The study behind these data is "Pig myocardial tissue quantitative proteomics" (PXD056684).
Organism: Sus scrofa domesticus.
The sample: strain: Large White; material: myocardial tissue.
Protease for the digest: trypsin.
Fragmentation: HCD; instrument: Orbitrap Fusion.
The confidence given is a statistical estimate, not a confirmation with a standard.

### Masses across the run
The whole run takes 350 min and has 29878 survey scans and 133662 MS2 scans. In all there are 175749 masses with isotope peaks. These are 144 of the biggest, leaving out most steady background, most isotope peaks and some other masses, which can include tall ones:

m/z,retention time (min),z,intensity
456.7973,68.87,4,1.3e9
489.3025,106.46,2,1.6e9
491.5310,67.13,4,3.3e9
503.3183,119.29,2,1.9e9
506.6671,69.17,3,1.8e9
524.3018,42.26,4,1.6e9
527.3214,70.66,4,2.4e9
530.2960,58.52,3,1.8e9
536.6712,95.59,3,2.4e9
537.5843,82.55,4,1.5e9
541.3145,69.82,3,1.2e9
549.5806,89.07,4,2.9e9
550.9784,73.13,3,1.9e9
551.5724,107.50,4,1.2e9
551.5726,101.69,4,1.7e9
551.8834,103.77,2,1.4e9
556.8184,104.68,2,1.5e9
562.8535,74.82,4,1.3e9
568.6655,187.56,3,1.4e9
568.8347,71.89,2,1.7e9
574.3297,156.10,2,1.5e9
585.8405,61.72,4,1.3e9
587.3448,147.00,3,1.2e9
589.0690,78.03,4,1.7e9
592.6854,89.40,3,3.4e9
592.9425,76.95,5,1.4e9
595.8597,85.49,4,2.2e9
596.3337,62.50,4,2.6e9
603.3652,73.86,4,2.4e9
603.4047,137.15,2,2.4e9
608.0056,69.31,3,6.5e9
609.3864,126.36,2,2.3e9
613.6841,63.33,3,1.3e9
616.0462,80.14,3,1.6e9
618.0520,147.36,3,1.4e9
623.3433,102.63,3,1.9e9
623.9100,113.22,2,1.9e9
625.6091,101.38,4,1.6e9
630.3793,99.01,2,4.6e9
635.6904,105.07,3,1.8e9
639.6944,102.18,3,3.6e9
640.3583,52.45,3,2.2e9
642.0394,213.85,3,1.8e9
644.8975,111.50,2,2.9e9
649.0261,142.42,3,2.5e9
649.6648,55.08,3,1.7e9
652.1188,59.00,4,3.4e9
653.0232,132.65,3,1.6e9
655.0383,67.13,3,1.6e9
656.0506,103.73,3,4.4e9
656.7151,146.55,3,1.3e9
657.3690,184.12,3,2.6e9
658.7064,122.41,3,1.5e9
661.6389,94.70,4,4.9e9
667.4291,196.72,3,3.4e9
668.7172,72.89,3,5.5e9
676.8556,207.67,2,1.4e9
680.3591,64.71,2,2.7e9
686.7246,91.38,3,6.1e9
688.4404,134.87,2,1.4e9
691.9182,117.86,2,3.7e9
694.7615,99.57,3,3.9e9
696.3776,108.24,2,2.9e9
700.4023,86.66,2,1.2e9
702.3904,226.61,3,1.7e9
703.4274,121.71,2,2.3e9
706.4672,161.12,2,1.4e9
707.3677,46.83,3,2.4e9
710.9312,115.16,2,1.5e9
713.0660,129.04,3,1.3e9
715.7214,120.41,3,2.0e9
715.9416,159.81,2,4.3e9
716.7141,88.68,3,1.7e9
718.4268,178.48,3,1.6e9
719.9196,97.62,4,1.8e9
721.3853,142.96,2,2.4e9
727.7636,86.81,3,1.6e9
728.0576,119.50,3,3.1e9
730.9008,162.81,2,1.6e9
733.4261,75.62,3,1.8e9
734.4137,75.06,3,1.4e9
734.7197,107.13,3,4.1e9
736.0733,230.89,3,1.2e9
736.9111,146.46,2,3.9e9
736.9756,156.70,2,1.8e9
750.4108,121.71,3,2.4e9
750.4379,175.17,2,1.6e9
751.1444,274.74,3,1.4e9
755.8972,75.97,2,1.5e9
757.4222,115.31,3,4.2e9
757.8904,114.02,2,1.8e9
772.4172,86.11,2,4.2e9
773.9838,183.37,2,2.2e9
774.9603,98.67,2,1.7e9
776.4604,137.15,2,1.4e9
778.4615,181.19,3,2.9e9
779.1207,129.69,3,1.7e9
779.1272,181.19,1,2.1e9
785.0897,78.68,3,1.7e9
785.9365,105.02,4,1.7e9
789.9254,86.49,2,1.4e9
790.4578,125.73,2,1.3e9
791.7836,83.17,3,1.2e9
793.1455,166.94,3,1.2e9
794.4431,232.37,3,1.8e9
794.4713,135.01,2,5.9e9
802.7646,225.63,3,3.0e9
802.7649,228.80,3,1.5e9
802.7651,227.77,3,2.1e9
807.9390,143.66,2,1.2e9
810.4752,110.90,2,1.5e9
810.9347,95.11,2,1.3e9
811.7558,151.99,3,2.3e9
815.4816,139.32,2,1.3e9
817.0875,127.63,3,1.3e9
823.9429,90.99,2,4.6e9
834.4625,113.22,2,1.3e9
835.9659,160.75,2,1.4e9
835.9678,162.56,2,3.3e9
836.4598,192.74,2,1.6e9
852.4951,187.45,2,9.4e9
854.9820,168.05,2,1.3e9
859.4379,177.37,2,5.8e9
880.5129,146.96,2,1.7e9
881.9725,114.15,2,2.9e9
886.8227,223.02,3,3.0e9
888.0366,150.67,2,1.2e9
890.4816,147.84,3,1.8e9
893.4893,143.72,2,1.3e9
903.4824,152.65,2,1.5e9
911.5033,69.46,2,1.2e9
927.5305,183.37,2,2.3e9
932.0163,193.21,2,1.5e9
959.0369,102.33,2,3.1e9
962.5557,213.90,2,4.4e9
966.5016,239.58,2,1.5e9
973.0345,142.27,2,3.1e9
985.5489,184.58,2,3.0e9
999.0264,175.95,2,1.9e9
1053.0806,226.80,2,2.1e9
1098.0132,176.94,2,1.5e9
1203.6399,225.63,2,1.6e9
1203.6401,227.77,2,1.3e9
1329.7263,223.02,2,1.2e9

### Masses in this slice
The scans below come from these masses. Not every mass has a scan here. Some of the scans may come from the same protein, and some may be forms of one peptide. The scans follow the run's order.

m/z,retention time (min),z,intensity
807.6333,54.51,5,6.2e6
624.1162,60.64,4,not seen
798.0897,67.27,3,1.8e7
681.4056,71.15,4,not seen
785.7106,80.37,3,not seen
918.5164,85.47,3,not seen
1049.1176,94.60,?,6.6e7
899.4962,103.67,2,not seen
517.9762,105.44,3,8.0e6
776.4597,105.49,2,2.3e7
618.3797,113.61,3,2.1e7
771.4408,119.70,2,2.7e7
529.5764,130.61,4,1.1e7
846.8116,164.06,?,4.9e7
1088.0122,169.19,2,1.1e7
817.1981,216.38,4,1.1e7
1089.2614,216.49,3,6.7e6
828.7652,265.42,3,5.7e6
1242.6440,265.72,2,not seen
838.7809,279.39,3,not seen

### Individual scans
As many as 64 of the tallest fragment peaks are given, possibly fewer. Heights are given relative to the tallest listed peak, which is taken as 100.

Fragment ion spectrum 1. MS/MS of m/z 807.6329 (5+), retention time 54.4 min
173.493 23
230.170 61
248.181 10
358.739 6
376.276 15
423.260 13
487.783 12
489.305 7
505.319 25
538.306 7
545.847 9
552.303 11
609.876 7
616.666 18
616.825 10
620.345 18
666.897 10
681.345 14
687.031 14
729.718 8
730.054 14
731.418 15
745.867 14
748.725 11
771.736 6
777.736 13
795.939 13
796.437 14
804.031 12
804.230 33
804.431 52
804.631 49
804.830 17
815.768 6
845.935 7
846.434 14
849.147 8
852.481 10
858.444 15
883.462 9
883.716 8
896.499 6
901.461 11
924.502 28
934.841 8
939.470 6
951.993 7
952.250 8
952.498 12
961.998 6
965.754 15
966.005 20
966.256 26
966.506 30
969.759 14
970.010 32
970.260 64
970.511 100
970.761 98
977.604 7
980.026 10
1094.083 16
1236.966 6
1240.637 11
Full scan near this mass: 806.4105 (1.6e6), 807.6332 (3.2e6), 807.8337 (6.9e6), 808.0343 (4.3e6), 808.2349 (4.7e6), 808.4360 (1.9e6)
Candidate: (tmt)-EK(tmt)EEEEEEK(tmt)PNQGSIEENQIK(tmt)DEK(tmt)
Probability correct: 0.99
Source protein: Caldesmon 1 (A0A8D0XHK5)
Ion assignments: {"y1": 376.276, "y2": 505.319, "y3": 620.345, "y4": 977.604, "y4^2": 489.305, "y5^2": 545.847, "y6^2": 609.876, "y7^2": 666.897, "y8^2": 731.418, "y9^2": 795.939, "y10^2": 852.481, "y18^3": 934.841, "b2^2": 358.739, "b3^2": 423.260, "b4^2": 487.783, "b5^2": 552.303, "b6^2": 616.825, "b7^2": 681.345, "b8^2": 745.867, "b9^2": 924.502, "b9^3": 616.666, "b11^3": 687.031, "b12^3": 729.718, "b13^3": 748.725, "b14^3": 777.736, "b16^3": 858.444, "b17^3": 901.461, "b18^3": 939.470, "y13-NH3^2": 980.026, "p-H2O^5": 804.031, "p-NH3^5": 804.230, "whole tag": 230.170, "b12^3 iso1": 730.054, "y9^2 iso1": 796.437, "p-NH3^5 iso1": 804.431, "p-NH3^5 iso2": 804.631, "p-NH3^5 iso3": 804.830}

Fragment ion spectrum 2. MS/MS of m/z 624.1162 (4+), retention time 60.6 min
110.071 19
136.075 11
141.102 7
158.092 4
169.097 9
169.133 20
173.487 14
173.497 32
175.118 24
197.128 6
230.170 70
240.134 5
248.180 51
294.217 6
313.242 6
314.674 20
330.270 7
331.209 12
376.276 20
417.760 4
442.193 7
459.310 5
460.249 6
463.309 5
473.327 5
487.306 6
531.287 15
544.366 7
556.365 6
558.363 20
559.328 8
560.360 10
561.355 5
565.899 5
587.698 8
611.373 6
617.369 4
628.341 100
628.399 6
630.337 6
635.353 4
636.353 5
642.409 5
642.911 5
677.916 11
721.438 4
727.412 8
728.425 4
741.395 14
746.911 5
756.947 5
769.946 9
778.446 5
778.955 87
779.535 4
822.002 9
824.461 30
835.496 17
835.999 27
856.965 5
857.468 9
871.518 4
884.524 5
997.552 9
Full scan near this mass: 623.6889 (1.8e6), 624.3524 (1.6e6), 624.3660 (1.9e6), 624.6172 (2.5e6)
Candidate: TTK(tmt)PTK(tmt)PAASDLPVPAEGVR
Probability correct: 0.99
Source protein: Caldesmon 1 (A0A8D0XHK5)
Ion assignments: {"y1": 175.118, "y3": 331.209, "y4": 460.249, "y5": 531.287, "y6": 628.341, "y6^2": 314.674, "y7": 727.412, "y8": 824.461, "b3": 560.360, "b6^2": 558.363, "b8^2": 642.409, "b10^2": 721.438, "b11^2": 778.955, "b12^2": 835.496, "y1-NH3": 158.092, "b11-H2O^2": 769.946, "int PA-CO": 141.102, "int PA": 169.097, "int PV-CO": 169.133, "int PV": 197.128, "int PAA": 240.134, "int PAASD": 442.193, "int TK(tmt)": 459.310, "int TK(tmt)P": 556.365, "whole tag": 230.170, "b8^2 iso1": 642.911, "b12^2 iso1": 835.999}

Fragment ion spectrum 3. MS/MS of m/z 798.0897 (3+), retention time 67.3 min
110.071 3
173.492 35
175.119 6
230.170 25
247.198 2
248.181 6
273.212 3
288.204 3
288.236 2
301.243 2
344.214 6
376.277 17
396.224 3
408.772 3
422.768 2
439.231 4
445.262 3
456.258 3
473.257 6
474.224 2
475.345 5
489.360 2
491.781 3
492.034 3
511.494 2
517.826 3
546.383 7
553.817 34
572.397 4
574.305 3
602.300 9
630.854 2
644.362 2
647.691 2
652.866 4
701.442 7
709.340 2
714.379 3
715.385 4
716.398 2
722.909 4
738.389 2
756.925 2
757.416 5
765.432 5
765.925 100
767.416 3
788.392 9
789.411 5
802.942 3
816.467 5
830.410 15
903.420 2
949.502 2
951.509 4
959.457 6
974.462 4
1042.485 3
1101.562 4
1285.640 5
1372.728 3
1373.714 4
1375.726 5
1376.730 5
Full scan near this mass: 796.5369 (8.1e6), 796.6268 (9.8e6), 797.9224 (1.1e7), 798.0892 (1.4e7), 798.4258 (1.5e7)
Candidate: (tmt)-QK(tmt)EFDPTIADASSSPPSR isolated at M+1
Probability correct: 0.90
Source protein: Caldesmon 1 (A0A8D0XHK5)
Ion assignments: {"y1": 175.119, "y4": 456.258, "y8": 788.392, "y9": 903.420, "y10": 974.462, "y13": 1285.640, "b3^2": 422.768, "b5^2": 553.817, "b7^2": 652.866, "y4-NH3": 439.231, "whole tag": 230.170}

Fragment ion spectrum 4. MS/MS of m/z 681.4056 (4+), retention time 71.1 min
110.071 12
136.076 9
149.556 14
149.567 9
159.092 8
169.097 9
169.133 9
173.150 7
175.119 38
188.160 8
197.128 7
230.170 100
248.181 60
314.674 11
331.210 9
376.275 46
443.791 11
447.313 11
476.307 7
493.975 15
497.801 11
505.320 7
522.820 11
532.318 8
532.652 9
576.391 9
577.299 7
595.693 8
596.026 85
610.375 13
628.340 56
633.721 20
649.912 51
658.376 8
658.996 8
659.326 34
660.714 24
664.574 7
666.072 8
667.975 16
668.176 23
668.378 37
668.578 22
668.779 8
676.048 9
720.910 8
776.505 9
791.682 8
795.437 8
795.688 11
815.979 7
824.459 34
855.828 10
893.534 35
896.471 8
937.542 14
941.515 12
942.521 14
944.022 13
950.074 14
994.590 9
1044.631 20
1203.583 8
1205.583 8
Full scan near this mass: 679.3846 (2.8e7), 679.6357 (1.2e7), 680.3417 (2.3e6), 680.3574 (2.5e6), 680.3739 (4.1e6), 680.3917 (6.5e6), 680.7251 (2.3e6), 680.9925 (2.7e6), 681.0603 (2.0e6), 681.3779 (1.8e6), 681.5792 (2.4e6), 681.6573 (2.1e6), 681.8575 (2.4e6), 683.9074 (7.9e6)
Compared with scan 2, the neutral mass is about 229.16 Da heavier. Recurring here: scan 2's y1, y3, y6, y6^2 and y8. Moved by the same mass, divided by the ion's charge: that scan's b11^2 to 893.534, b12^2 to 950.074.
Candidate: (tmt)-TTK(tmt)PTK(tmt)PAASDLPVPAEGVR
Probability correct: 0.90
Source protein: Caldesmon 1 (A0A8D0XHK5)
Ion assignments: {"y1": 175.119, "y3": 331.210, "y6": 628.340, "y6^2": 314.674, "y8": 824.459, "y9": 937.542, "b4^2": 443.791, "b11^2": 893.534, "b11^3": 596.026, "b12^2": 950.074, "b12^3": 633.721, "b13^3": 666.072, "whole tag": 230.170}

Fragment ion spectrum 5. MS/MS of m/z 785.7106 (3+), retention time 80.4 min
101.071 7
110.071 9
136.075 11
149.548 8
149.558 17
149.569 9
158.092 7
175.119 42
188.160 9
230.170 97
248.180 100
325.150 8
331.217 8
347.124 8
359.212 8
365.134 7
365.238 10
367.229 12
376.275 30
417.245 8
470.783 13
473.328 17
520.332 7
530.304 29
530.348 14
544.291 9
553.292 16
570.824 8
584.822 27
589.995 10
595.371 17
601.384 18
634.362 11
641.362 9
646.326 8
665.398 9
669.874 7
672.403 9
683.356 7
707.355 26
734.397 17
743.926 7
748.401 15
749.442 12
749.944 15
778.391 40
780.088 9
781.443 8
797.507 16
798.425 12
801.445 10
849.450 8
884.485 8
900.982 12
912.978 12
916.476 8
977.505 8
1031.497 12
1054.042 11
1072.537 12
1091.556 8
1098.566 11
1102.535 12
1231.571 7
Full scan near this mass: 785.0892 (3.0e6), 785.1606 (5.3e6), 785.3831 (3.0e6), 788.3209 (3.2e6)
Candidate: (tmt)-TTTTNTQM(ox)EADDEAALLER
Probability correct: 0.99
Source protein: Caldesmon 1 (A0A8D0XHK5)
Ion assignments: {"y1": 175.119, "y3": 417.245, "y6": 672.403, "y7": 801.445, "y8": 916.476, "y9": 1031.497, "y10": 1102.535, "y11": 1231.571, "b1": 331.217, "b4": 634.362, "b5": 748.401, "b6": 849.450, "b7": 977.505, "y1-NH3": 158.092, "Imm-Q": 101.071, "whole tag": 230.170}

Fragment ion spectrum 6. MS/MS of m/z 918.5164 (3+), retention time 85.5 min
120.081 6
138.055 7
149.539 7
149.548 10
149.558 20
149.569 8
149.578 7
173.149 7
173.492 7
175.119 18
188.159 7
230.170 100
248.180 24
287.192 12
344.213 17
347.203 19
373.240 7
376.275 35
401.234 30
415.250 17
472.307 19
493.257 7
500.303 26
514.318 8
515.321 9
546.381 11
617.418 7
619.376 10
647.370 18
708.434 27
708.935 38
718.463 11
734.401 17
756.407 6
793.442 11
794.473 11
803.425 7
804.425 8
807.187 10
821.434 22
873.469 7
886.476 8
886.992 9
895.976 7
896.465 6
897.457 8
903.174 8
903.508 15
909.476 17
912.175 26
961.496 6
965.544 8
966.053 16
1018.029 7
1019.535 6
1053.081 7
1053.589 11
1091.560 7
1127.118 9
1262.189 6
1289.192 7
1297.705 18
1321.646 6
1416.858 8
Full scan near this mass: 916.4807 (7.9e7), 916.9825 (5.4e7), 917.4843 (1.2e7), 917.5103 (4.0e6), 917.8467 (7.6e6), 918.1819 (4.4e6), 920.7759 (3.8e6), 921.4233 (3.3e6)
Candidate: (tmt)-GNVFSSPTASGTPNK(tmt)ETAGLK(tmt) isolated at M+3
Probability correct: 0.98
Source protein: Caldesmon 1 (A0A8D0XHK5)
Ion assignments: {"y1": 376.275, "y3": 546.381, "y4": 617.418, "y5": 718.463, "y9^2": 708.434, "y15^2": 965.544, "b1": 287.192, "b2": 401.234, "b3": 500.303, "b4": 647.370, "b5": 734.401, "b6": 821.434, "b8": 1019.535, "y6-H2O^2": 415.250, "b6-H2O": 803.425, "a2": 373.240, "a3": 472.307, "a4": 619.376, "a6": 793.442, "Imm-F": 120.081, "whole tag": 230.170, "y9^2 iso1": 708.935, "b6-H2O iso1": 804.425, "y15^2 iso1": 966.053}

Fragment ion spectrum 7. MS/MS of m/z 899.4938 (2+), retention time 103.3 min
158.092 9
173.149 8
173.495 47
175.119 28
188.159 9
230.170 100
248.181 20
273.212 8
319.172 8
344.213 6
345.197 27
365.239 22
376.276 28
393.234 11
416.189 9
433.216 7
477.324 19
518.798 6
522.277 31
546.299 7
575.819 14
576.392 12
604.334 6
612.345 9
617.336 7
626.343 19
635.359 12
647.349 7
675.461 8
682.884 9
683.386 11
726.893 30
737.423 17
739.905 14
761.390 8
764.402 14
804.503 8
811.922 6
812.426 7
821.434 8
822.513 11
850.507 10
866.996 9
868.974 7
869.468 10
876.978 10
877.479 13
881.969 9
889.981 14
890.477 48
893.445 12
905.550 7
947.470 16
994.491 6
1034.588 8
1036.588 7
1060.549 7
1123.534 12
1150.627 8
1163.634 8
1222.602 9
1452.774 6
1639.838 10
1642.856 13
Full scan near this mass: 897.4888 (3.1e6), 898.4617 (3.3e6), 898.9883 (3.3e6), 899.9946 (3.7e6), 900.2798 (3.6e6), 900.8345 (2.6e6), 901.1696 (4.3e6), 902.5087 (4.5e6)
Candidate: (tmt)-YEIEETEVVTK(tmt)
Probability correct: 0.99
Source protein: Caldesmon 1 (A0A8D0XHK5)
Ion assignments: {"y1": 376.276, "y2": 477.324, "y3": 576.392, "y4": 675.461, "y5": 804.503, "y6": 905.550, "y7": 1034.588, "y8": 1163.634, "b1": 393.234, "b2": 522.277, "b3": 635.359, "b4": 764.402, "b5": 893.445, "b6": 994.491, "b7": 1123.534, "b8": 1222.602, "a1": 365.239, "whole tag": 230.170}

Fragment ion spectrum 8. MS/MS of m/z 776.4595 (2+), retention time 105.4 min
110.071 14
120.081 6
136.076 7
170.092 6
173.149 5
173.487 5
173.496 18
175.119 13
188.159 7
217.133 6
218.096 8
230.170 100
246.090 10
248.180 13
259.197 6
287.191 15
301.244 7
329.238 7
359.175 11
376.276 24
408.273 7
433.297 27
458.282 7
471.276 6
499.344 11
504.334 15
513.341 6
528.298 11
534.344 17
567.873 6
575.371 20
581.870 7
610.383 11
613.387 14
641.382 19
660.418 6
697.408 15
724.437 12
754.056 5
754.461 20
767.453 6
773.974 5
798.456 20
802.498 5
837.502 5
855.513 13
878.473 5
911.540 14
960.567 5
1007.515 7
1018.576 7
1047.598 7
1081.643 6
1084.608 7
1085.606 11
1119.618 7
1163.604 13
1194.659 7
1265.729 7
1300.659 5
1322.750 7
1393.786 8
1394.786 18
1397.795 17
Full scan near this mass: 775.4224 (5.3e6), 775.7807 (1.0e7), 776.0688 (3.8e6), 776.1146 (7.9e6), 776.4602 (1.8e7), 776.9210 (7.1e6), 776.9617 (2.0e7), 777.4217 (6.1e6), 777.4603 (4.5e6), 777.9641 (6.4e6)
Candidate: (tmt)-GPSGLLTYTGK(tmt)
Probability correct: 0.99
Source protein: cytochrome-b5 reductase (A0A8D0WV32)
Ion assignments: {"y1": 376.276, "y2": 433.297, "y3": 534.344, "y4": 697.408, "y5": 798.456, "y6": 911.540, "y8": 1081.643, "y10": 1265.729, "b1": 287.191, "b3": 471.276, "b4": 528.298, "b5": 641.382, "b6": 754.461, "b7": 855.513, "b8": 1018.576, "b9": 1119.618, "b7-H2O": 837.502, "a1": 259.197, "a5": 613.387, "p-H2O^2": 767.453, "Imm-Y": 136.076, "whole tag": 230.170}
Another precursor seems to contribute: (tmt)-VEK(tmt)PLHGVEVFVGETAR (3+), giving y1 175.119, b2 458.282, y8 878.473, y9 1007.515, y11 1163.604, y12 1300.659

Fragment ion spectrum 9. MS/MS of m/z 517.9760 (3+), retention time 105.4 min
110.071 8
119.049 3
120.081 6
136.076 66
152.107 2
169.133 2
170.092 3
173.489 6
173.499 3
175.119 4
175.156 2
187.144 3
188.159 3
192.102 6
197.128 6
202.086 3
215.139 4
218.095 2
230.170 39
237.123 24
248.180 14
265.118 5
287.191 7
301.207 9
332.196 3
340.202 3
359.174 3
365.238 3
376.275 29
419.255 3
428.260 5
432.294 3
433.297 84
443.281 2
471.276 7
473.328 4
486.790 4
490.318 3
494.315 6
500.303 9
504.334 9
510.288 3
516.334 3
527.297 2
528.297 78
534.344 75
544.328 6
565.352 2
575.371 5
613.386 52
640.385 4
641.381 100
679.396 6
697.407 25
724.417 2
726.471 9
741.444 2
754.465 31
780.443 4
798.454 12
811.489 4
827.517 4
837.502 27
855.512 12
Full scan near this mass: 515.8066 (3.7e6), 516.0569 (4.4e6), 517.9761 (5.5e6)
The same neutral mass as scan 8, at another charge and at about the same time. Shared peaks include that scan's b5, b6, b7, y1, y2, y3, y4 and y5.
Candidate: (tmt)-GPSGLLTYTGK(tmt)
Probability correct: 0.99
Source protein: cytochrome-b5 reductase (A0A8D0WV32)
Ion assignments: {"y1": 376.275, "y2": 433.297, "y3": 534.344, "y4": 697.407, "y5": 798.454, "b1": 287.191, "b3": 471.276, "b4": 528.297, "b5": 641.381, "b6": 754.465, "b7": 855.512, "y3-H2O": 516.334, "y4-H2O": 679.396, "y4-H2O^2": 340.202, "y5-H2O": 780.443, "b4-H2O": 510.288, "b7-H2O": 837.502, "a3": 443.281, "a4": 500.303, "a5": 613.386, "a6": 726.471, "a7": 827.517, "int LT-CO": 187.144, "int LT-H2O": 197.128, "int LT": 215.139, "int TY-CO": 237.123, "int TY": 265.118, "Imm-Y": 136.076, "whole tag": 230.170}

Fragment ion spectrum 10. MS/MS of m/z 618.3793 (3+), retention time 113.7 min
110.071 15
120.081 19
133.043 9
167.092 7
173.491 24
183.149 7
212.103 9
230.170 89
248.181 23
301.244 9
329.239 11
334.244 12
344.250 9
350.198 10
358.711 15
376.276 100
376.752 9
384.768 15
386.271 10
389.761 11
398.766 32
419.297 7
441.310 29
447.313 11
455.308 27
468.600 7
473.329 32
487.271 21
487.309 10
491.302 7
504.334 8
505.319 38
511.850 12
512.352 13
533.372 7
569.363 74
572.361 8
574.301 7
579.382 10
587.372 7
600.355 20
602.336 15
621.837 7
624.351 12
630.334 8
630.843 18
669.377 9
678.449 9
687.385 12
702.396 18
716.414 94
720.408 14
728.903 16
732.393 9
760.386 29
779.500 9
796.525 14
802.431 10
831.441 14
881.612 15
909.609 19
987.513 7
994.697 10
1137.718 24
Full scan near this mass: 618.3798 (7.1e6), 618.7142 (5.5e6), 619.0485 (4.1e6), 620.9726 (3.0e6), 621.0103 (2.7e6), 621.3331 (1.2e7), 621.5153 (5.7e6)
Candidate: (tmt)-RPLVTLLDPNEK(tmt)
Probability correct: 0.99
Source protein: cytochrome-b5 reductase (A0A8D0WV32)
Ion assignments: {"y1": 376.276, "y2": 505.319, "y4": 716.414, "y4^2": 358.711, "y5": 831.441, "b1": 386.271, "b5": 796.525, "b5^2": 398.766, "b6": 909.609, "b6^2": 455.308, "b7^2": 511.850, "b8": 1137.718, "b8^2": 569.363, "y2-H2O": 487.309, "y3-NH3": 602.336, "y4-NH3^2": 350.198, "b3-NH3": 579.382, "b4-NH3": 678.449, "b5-NH3": 779.500, "b5-H2O^2": 389.761, "a6": 881.612, "int PN": 212.103, "whole tag": 230.170, "b7^2 iso1": 512.352}

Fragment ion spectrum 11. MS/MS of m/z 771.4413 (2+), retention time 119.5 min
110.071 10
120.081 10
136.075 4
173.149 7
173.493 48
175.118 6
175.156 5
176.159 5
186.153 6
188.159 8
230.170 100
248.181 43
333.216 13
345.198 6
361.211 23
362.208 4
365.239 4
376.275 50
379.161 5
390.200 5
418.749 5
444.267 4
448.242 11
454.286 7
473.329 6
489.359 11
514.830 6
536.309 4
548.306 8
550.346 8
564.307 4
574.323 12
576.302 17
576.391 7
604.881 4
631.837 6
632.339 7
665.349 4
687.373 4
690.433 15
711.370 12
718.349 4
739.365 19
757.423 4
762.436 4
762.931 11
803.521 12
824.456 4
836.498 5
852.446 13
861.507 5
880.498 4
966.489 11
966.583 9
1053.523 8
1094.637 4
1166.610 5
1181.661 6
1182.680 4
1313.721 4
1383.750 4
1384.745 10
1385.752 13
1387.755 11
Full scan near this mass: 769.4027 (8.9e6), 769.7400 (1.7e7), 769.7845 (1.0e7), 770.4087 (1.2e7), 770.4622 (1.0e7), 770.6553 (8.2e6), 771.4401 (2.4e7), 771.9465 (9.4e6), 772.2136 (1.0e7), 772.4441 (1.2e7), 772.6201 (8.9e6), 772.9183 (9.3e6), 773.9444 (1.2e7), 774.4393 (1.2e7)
Candidate: (tmt)-MSQYLNSLK(tmt)
Probability correct: 0.99
Source protein: cytochrome-b5 reductase (A0A8D0WV32)
Ion assignments: {"y1": 376.275, "y2": 489.359, "y3": 576.391, "y4": 690.433, "y5": 803.521, "y6": 966.583, "y7": 1094.637, "y8": 1181.661, "b1": 361.211, "b2": 448.242, "b3": 576.302, "b4": 739.365, "b5": 852.446, "b6": 966.489, "b7": 1053.523, "b8": 1166.610, "a1": 333.216, "a3": 548.306, "a4": 711.370, "a5": 824.456, "p-H2O^2": 762.436, "p-NH3^2": 762.931, "int SQY": 379.161, "Imm-Y": 136.075, "whole tag": 230.170}

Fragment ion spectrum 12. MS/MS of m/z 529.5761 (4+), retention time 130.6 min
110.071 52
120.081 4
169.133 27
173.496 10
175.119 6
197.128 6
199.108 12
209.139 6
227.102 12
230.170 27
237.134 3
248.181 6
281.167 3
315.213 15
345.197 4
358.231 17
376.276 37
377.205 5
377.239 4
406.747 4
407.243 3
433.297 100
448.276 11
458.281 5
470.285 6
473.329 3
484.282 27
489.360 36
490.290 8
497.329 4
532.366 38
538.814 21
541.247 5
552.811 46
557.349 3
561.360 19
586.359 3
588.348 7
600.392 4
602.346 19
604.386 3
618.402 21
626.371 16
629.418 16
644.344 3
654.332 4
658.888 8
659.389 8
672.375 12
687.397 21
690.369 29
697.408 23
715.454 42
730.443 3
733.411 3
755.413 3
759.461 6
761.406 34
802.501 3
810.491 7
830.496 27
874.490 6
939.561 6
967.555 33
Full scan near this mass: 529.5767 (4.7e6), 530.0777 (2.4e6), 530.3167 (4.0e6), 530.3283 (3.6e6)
Candidate: (tmt)-FALPTAHHVLGLPVGK(tmt)
Probability correct: 0.99
Source protein: cytochrome-b5 reductase (A0A8D0WV32)
Ion assignments: {"y1": 376.276, "y2": 433.297, "y3": 532.366, "y4": 629.418, "y4^2": 315.213, "b1": 377.239, "b2": 448.276, "b3": 561.360, "b5": 759.461, "b6": 830.496, "b7": 967.555, "b7^2": 484.282, "b8^2": 552.811, "b9^2": 602.346, "b10^2": 658.888, "b11^2": 687.397, "a6": 802.501, "a7": 939.561, "int PV-CO": 169.133, "int PV": 197.128, "int PT": 199.108, "int HV-CO": 209.139, "int HV": 237.134, "int HVLG": 407.243, "Imm-H": 110.071, "Imm-F": 120.081, "whole tag": 230.170, "b10^2 iso1": 659.389}
Another precursor seems to contribute: (tmt)-M(ox)IAEAIPELK(tmt) (3+), giving y2 489.360, b2 490.290, y3 618.402, b4 690.369, y4 715.454, b5 761.406, b6 874.490

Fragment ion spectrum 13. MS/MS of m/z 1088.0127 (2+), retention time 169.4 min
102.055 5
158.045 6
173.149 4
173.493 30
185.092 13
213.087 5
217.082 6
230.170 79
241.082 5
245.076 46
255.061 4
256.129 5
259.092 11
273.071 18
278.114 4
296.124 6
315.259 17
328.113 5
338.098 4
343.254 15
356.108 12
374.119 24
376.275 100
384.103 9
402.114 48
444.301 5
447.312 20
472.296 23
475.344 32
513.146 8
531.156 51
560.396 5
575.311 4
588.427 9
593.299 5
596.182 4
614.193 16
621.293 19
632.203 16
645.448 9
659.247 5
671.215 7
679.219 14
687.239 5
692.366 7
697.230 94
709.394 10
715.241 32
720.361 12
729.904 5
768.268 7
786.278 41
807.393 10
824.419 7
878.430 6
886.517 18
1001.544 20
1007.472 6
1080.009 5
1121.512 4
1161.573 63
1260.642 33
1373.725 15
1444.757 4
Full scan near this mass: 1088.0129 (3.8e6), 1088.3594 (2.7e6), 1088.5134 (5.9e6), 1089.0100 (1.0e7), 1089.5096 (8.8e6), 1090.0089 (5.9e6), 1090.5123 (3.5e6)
Candidate: no peptide assigned

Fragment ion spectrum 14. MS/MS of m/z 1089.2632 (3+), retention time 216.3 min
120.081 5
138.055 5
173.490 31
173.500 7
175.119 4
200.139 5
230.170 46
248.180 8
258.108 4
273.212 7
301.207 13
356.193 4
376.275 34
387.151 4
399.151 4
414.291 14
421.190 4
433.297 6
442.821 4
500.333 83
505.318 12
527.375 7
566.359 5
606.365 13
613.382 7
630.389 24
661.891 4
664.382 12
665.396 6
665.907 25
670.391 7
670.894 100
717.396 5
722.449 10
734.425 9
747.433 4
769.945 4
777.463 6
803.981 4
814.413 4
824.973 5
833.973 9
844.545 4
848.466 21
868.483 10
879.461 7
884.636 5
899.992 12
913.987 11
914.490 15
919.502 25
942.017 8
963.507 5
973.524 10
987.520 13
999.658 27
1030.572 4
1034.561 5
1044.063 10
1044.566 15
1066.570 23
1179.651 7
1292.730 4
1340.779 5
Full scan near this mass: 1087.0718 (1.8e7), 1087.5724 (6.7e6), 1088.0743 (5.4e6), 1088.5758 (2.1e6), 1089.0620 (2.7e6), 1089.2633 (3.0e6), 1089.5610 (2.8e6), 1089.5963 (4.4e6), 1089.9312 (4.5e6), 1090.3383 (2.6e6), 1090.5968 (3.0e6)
Candidate: (tmt)-AILK(tmt)DPEDPTQC(cam)FLLFANQTEK(tmt)
Probability correct: 0.99
Source protein: cytochrome-b5 reductase (A0A8D0WV32)
Ion assignments: {"y1": 376.275, "y2": 505.318, "y3": 606.365, "y4": 734.425, "y5": 848.466, "y6": 919.502, "y7": 1066.570, "y8": 1179.651, "y9": 1292.730, "y14^2": 963.507, "b1": 301.207, "b2": 414.291, "b3": 527.375, "b4": 884.636, "b4^2": 442.821, "b5": 999.658, "b5^2": 500.333, "b7^2": 613.382, "b8": 1340.779, "b8^2": 670.894, "b10^2": 769.945, "b11^2": 833.973, "b12^2": 913.987, "b13^2": 987.520, "b14^2": 1044.063, "y4-NH3": 717.396, "b8-H2O^2": 661.891, "b11-H2O^2": 824.973, "a1": 273.212, "int C(cam)FL": 421.190, "Imm-F": 120.081, "whole tag": 230.170, "b12^2 iso1": 914.490, "b14^2 iso1": 1044.566}

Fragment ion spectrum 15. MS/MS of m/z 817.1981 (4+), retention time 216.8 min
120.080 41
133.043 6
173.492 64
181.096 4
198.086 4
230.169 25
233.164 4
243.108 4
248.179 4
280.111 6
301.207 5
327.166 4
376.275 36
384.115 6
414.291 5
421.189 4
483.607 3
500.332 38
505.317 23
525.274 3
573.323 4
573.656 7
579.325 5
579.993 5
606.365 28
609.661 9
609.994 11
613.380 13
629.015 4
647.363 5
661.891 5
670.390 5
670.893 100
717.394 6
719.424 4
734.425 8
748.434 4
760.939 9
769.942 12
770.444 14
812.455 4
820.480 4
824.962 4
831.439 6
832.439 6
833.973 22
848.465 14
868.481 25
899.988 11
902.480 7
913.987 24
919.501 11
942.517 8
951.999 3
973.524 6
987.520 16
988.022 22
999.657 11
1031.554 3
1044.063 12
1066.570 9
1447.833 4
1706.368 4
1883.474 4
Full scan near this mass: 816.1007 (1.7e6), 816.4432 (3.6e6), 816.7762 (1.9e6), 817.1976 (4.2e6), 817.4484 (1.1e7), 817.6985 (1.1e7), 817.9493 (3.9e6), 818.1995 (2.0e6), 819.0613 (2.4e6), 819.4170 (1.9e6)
Same neutral mass as scan 14, in a different charge state. Shared peaks include scan 14's b14^2, y1, y2, y3, y4, y5, y6 and y7.
Candidate: (tmt)-AILK(tmt)DPEDPTQC(cam)FLLFANQTEK(tmt)
Probability correct: 0.99
Source protein: cytochrome-b5 reductase (A0A8D0WV32)
Ion assignments: {"y1": 376.275, "y2": 505.317, "y3": 606.365, "y4": 734.425, "y5": 848.465, "y6": 919.501, "y7": 1066.570, "b1": 301.207, "b2": 414.291, "b5": 999.657, "b5^2": 500.332, "b7^2": 613.380, "b8^2": 670.893, "b9^2": 719.424, "b10^2": 769.942, "b11^2": 833.973, "b12^2": 913.987, "b13^2": 987.520, "b14^2": 1044.063, "y4-NH3": 717.394, "y5-NH3": 831.439, "y6-NH3": 902.480, "y7-NH3^2": 525.274, "b8-H2O^2": 661.891, "b10-H2O^2": 760.939, "b11-H2O^2": 824.962, "int NQ": 243.108, "int PTQ": 327.166, "int C(cam)FL": 421.189, "Imm-F": 120.080, "Imm-C(cam)": 133.043, "whole tag": 230.169, "b10^2 iso1": 770.444, "y5-NH3 iso1": 832.439, "b13^2 iso1": 988.022}

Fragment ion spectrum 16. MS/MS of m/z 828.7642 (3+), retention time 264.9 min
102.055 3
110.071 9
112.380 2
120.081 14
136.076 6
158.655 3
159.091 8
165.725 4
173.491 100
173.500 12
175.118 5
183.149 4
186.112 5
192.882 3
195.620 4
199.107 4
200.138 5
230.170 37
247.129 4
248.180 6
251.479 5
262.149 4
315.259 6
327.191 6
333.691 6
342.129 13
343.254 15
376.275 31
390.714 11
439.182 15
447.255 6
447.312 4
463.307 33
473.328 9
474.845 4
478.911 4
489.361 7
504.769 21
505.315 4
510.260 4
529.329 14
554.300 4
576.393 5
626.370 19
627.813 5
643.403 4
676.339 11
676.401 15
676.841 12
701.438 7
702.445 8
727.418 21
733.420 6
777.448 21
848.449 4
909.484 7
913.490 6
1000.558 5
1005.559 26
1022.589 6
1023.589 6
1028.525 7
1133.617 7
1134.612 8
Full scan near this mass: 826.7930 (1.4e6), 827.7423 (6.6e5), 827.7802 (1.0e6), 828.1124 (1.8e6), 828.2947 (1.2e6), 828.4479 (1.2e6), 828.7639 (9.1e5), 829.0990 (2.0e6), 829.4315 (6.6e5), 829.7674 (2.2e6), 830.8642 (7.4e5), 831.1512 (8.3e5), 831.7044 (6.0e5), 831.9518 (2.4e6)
Candidate: (tmt)-LWFTLDQPPEDWTYSK(tmt)
Probability correct: 0.99
Source protein: cytochrome-b5 reductase (A0A8D0WV32)
Ion assignments: {"y1": 376.275, "y2": 463.307, "y3": 626.370, "y4": 727.418, "y5": 913.490, "y6": 1028.525, "y8^2": 627.813, "y9^2": 676.339, "b1": 343.254, "b2": 529.329, "b3": 676.401, "b4": 777.448, "b6": 1005.559, "b7": 1133.617, "a1": 315.259, "int PED": 342.129, "int PPED": 439.182, "Imm-E": 102.055, "Imm-F": 120.081, "Imm-Y": 136.076, "Imm-W": 159.091, "whole tag": 230.170, "y9^2 iso1": 676.841, "b7 iso1": 1134.612}

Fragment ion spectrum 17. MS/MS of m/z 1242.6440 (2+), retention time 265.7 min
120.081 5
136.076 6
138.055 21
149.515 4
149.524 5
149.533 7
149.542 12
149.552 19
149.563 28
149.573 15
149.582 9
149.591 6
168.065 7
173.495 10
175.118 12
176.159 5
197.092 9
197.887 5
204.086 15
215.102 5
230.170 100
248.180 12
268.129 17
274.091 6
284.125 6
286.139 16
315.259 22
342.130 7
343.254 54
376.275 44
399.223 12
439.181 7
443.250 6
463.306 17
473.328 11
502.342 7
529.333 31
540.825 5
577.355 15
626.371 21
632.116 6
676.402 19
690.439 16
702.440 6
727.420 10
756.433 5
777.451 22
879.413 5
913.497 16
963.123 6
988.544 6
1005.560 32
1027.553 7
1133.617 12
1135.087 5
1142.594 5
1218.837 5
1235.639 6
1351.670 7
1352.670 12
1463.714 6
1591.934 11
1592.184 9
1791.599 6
Same neutral mass as scan 16, at another charge. The peaks in common include that scan's b4, b6, b7, y1, y2, y3, y4 and y5.
Candidate: (tmt)-LWFTLDQPPEDWTYSK(tmt)
Probability correct: 0.99
Source protein: cytochrome-b5 reductase (A0A8D0WV32)
Ion assignments: {"y1": 376.275, "y2": 463.306, "y3": 626.371, "y4": 727.420, "y5": 913.497, "y9": 1351.670, "b1": 343.254, "b2": 529.333, "b3": 676.402, "b4": 777.451, "b6": 1005.560, "b7": 1133.617, "a1": 315.259, "int PED": 342.130, "int PPED": 439.181, "Imm-F": 120.081, "Imm-Y": 136.076, "whole tag": 230.170}

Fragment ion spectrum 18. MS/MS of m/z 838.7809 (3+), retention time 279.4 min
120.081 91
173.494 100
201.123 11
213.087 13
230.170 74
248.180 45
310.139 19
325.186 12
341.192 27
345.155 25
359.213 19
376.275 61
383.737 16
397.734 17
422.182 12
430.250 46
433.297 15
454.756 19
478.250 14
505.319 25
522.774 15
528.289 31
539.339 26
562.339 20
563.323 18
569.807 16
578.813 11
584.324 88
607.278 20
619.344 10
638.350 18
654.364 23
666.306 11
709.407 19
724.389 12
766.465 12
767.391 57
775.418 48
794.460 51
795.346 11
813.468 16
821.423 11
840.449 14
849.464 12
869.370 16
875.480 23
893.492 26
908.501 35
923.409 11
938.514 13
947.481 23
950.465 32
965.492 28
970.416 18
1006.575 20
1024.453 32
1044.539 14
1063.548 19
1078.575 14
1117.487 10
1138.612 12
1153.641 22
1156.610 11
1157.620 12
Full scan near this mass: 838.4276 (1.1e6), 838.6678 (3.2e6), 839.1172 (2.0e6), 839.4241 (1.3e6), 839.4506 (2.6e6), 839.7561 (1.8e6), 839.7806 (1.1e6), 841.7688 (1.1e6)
Candidate: no peptide assigned
Seems to contain ions of: (tmt)-NFFEPTLLSNVTQEMLC(cam)SR (3+), giving y3 422.182, b3 638.350, y5 666.306, b4 767.391, y6 795.346, y7 923.409, b6 965.492, y8 1024.453, b7 1078.575

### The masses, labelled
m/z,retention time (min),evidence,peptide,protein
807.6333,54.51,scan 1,(tmt)-EK(tmt)EEEEEEK(tmt)PNQGSIEENQIK(tmt)DEK(tmt),Caldesmon 1 (A0A8D0XHK5)
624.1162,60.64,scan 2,TTK(tmt)PTK(tmt)PAASDLPVPAEGVR,Caldesmon 1 (A0A8D0XHK5)
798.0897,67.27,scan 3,(tmt)-QK(tmt)EFDPTIADASSSPPSR isolated at M+1,Caldesmon 1 (A0A8D0XHK5)
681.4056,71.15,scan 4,(tmt)-TTK(tmt)PTK(tmt)PAASDLPVPAEGVR,Caldesmon 1 (A0A8D0XHK5)
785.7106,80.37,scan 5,(tmt)-TTTTNTQM(ox)EADDEAALLER,Caldesmon 1 (A0A8D0XHK5)
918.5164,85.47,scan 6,(tmt)-GNVFSSPTASGTPNK(tmt)ETAGLK(tmt) isolated at M+3,Caldesmon 1 (A0A8D0XHK5)
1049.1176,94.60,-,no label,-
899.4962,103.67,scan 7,(tmt)-YEIEETEVVTK(tmt),Caldesmon 1 (A0A8D0XHK5)
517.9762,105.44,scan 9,(tmt)-GPSGLLTYTGK(tmt),cytochrome-b5 reductase (A0A8D0WV32)
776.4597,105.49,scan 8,(tmt)-GPSGLLTYTGK(tmt),cytochrome-b5 reductase (A0A8D0WV32)
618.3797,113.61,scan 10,(tmt)-RPLVTLLDPNEK(tmt),cytochrome-b5 reductase (A0A8D0WV32)
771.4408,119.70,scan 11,(tmt)-MSQYLNSLK(tmt),cytochrome-b5 reductase (A0A8D0WV32)
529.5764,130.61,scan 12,(tmt)-FALPTAHHVLGLPVGK(tmt),cytochrome-b5 reductase (A0A8D0WV32)
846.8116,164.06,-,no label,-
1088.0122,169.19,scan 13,no label,-
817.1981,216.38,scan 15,(tmt)-AILK(tmt)DPEDPTQC(cam)FLLFANQTEK(tmt),cytochrome-b5 reductase (A0A8D0WV32)
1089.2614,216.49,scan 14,(tmt)-AILK(tmt)DPEDPTQC(cam)FLLFANQTEK(tmt),cytochrome-b5 reductase (A0A8D0WV32)
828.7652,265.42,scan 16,(tmt)-LWFTLDQPPEDWTYSK(tmt),cytochrome-b5 reductase (A0A8D0WV32)
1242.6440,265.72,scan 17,(tmt)-LWFTLDQPPEDWTYSK(tmt),cytochrome-b5 reductase (A0A8D0WV32)
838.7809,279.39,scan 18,no label,-

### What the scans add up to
- Scans 1, 2, 3, 4, 5, 6 and 7: 6 peptides of Caldesmon 1 (A0A8D0XHK5). These scans cover residues 151-169, 188-205, 230-240, 259-282, 506-525 and 534-554 of its 616 residues.
- Scans 8, 9, 10, 11, 12, 14, 15, 16 and 17: 6 peptides of cytochrome-b5 reductase (A0A8D0WV32). These scans cover residues 217-228, 248-263, 313-321, 330-340, 379-400 and 421-436 of its 487 residues.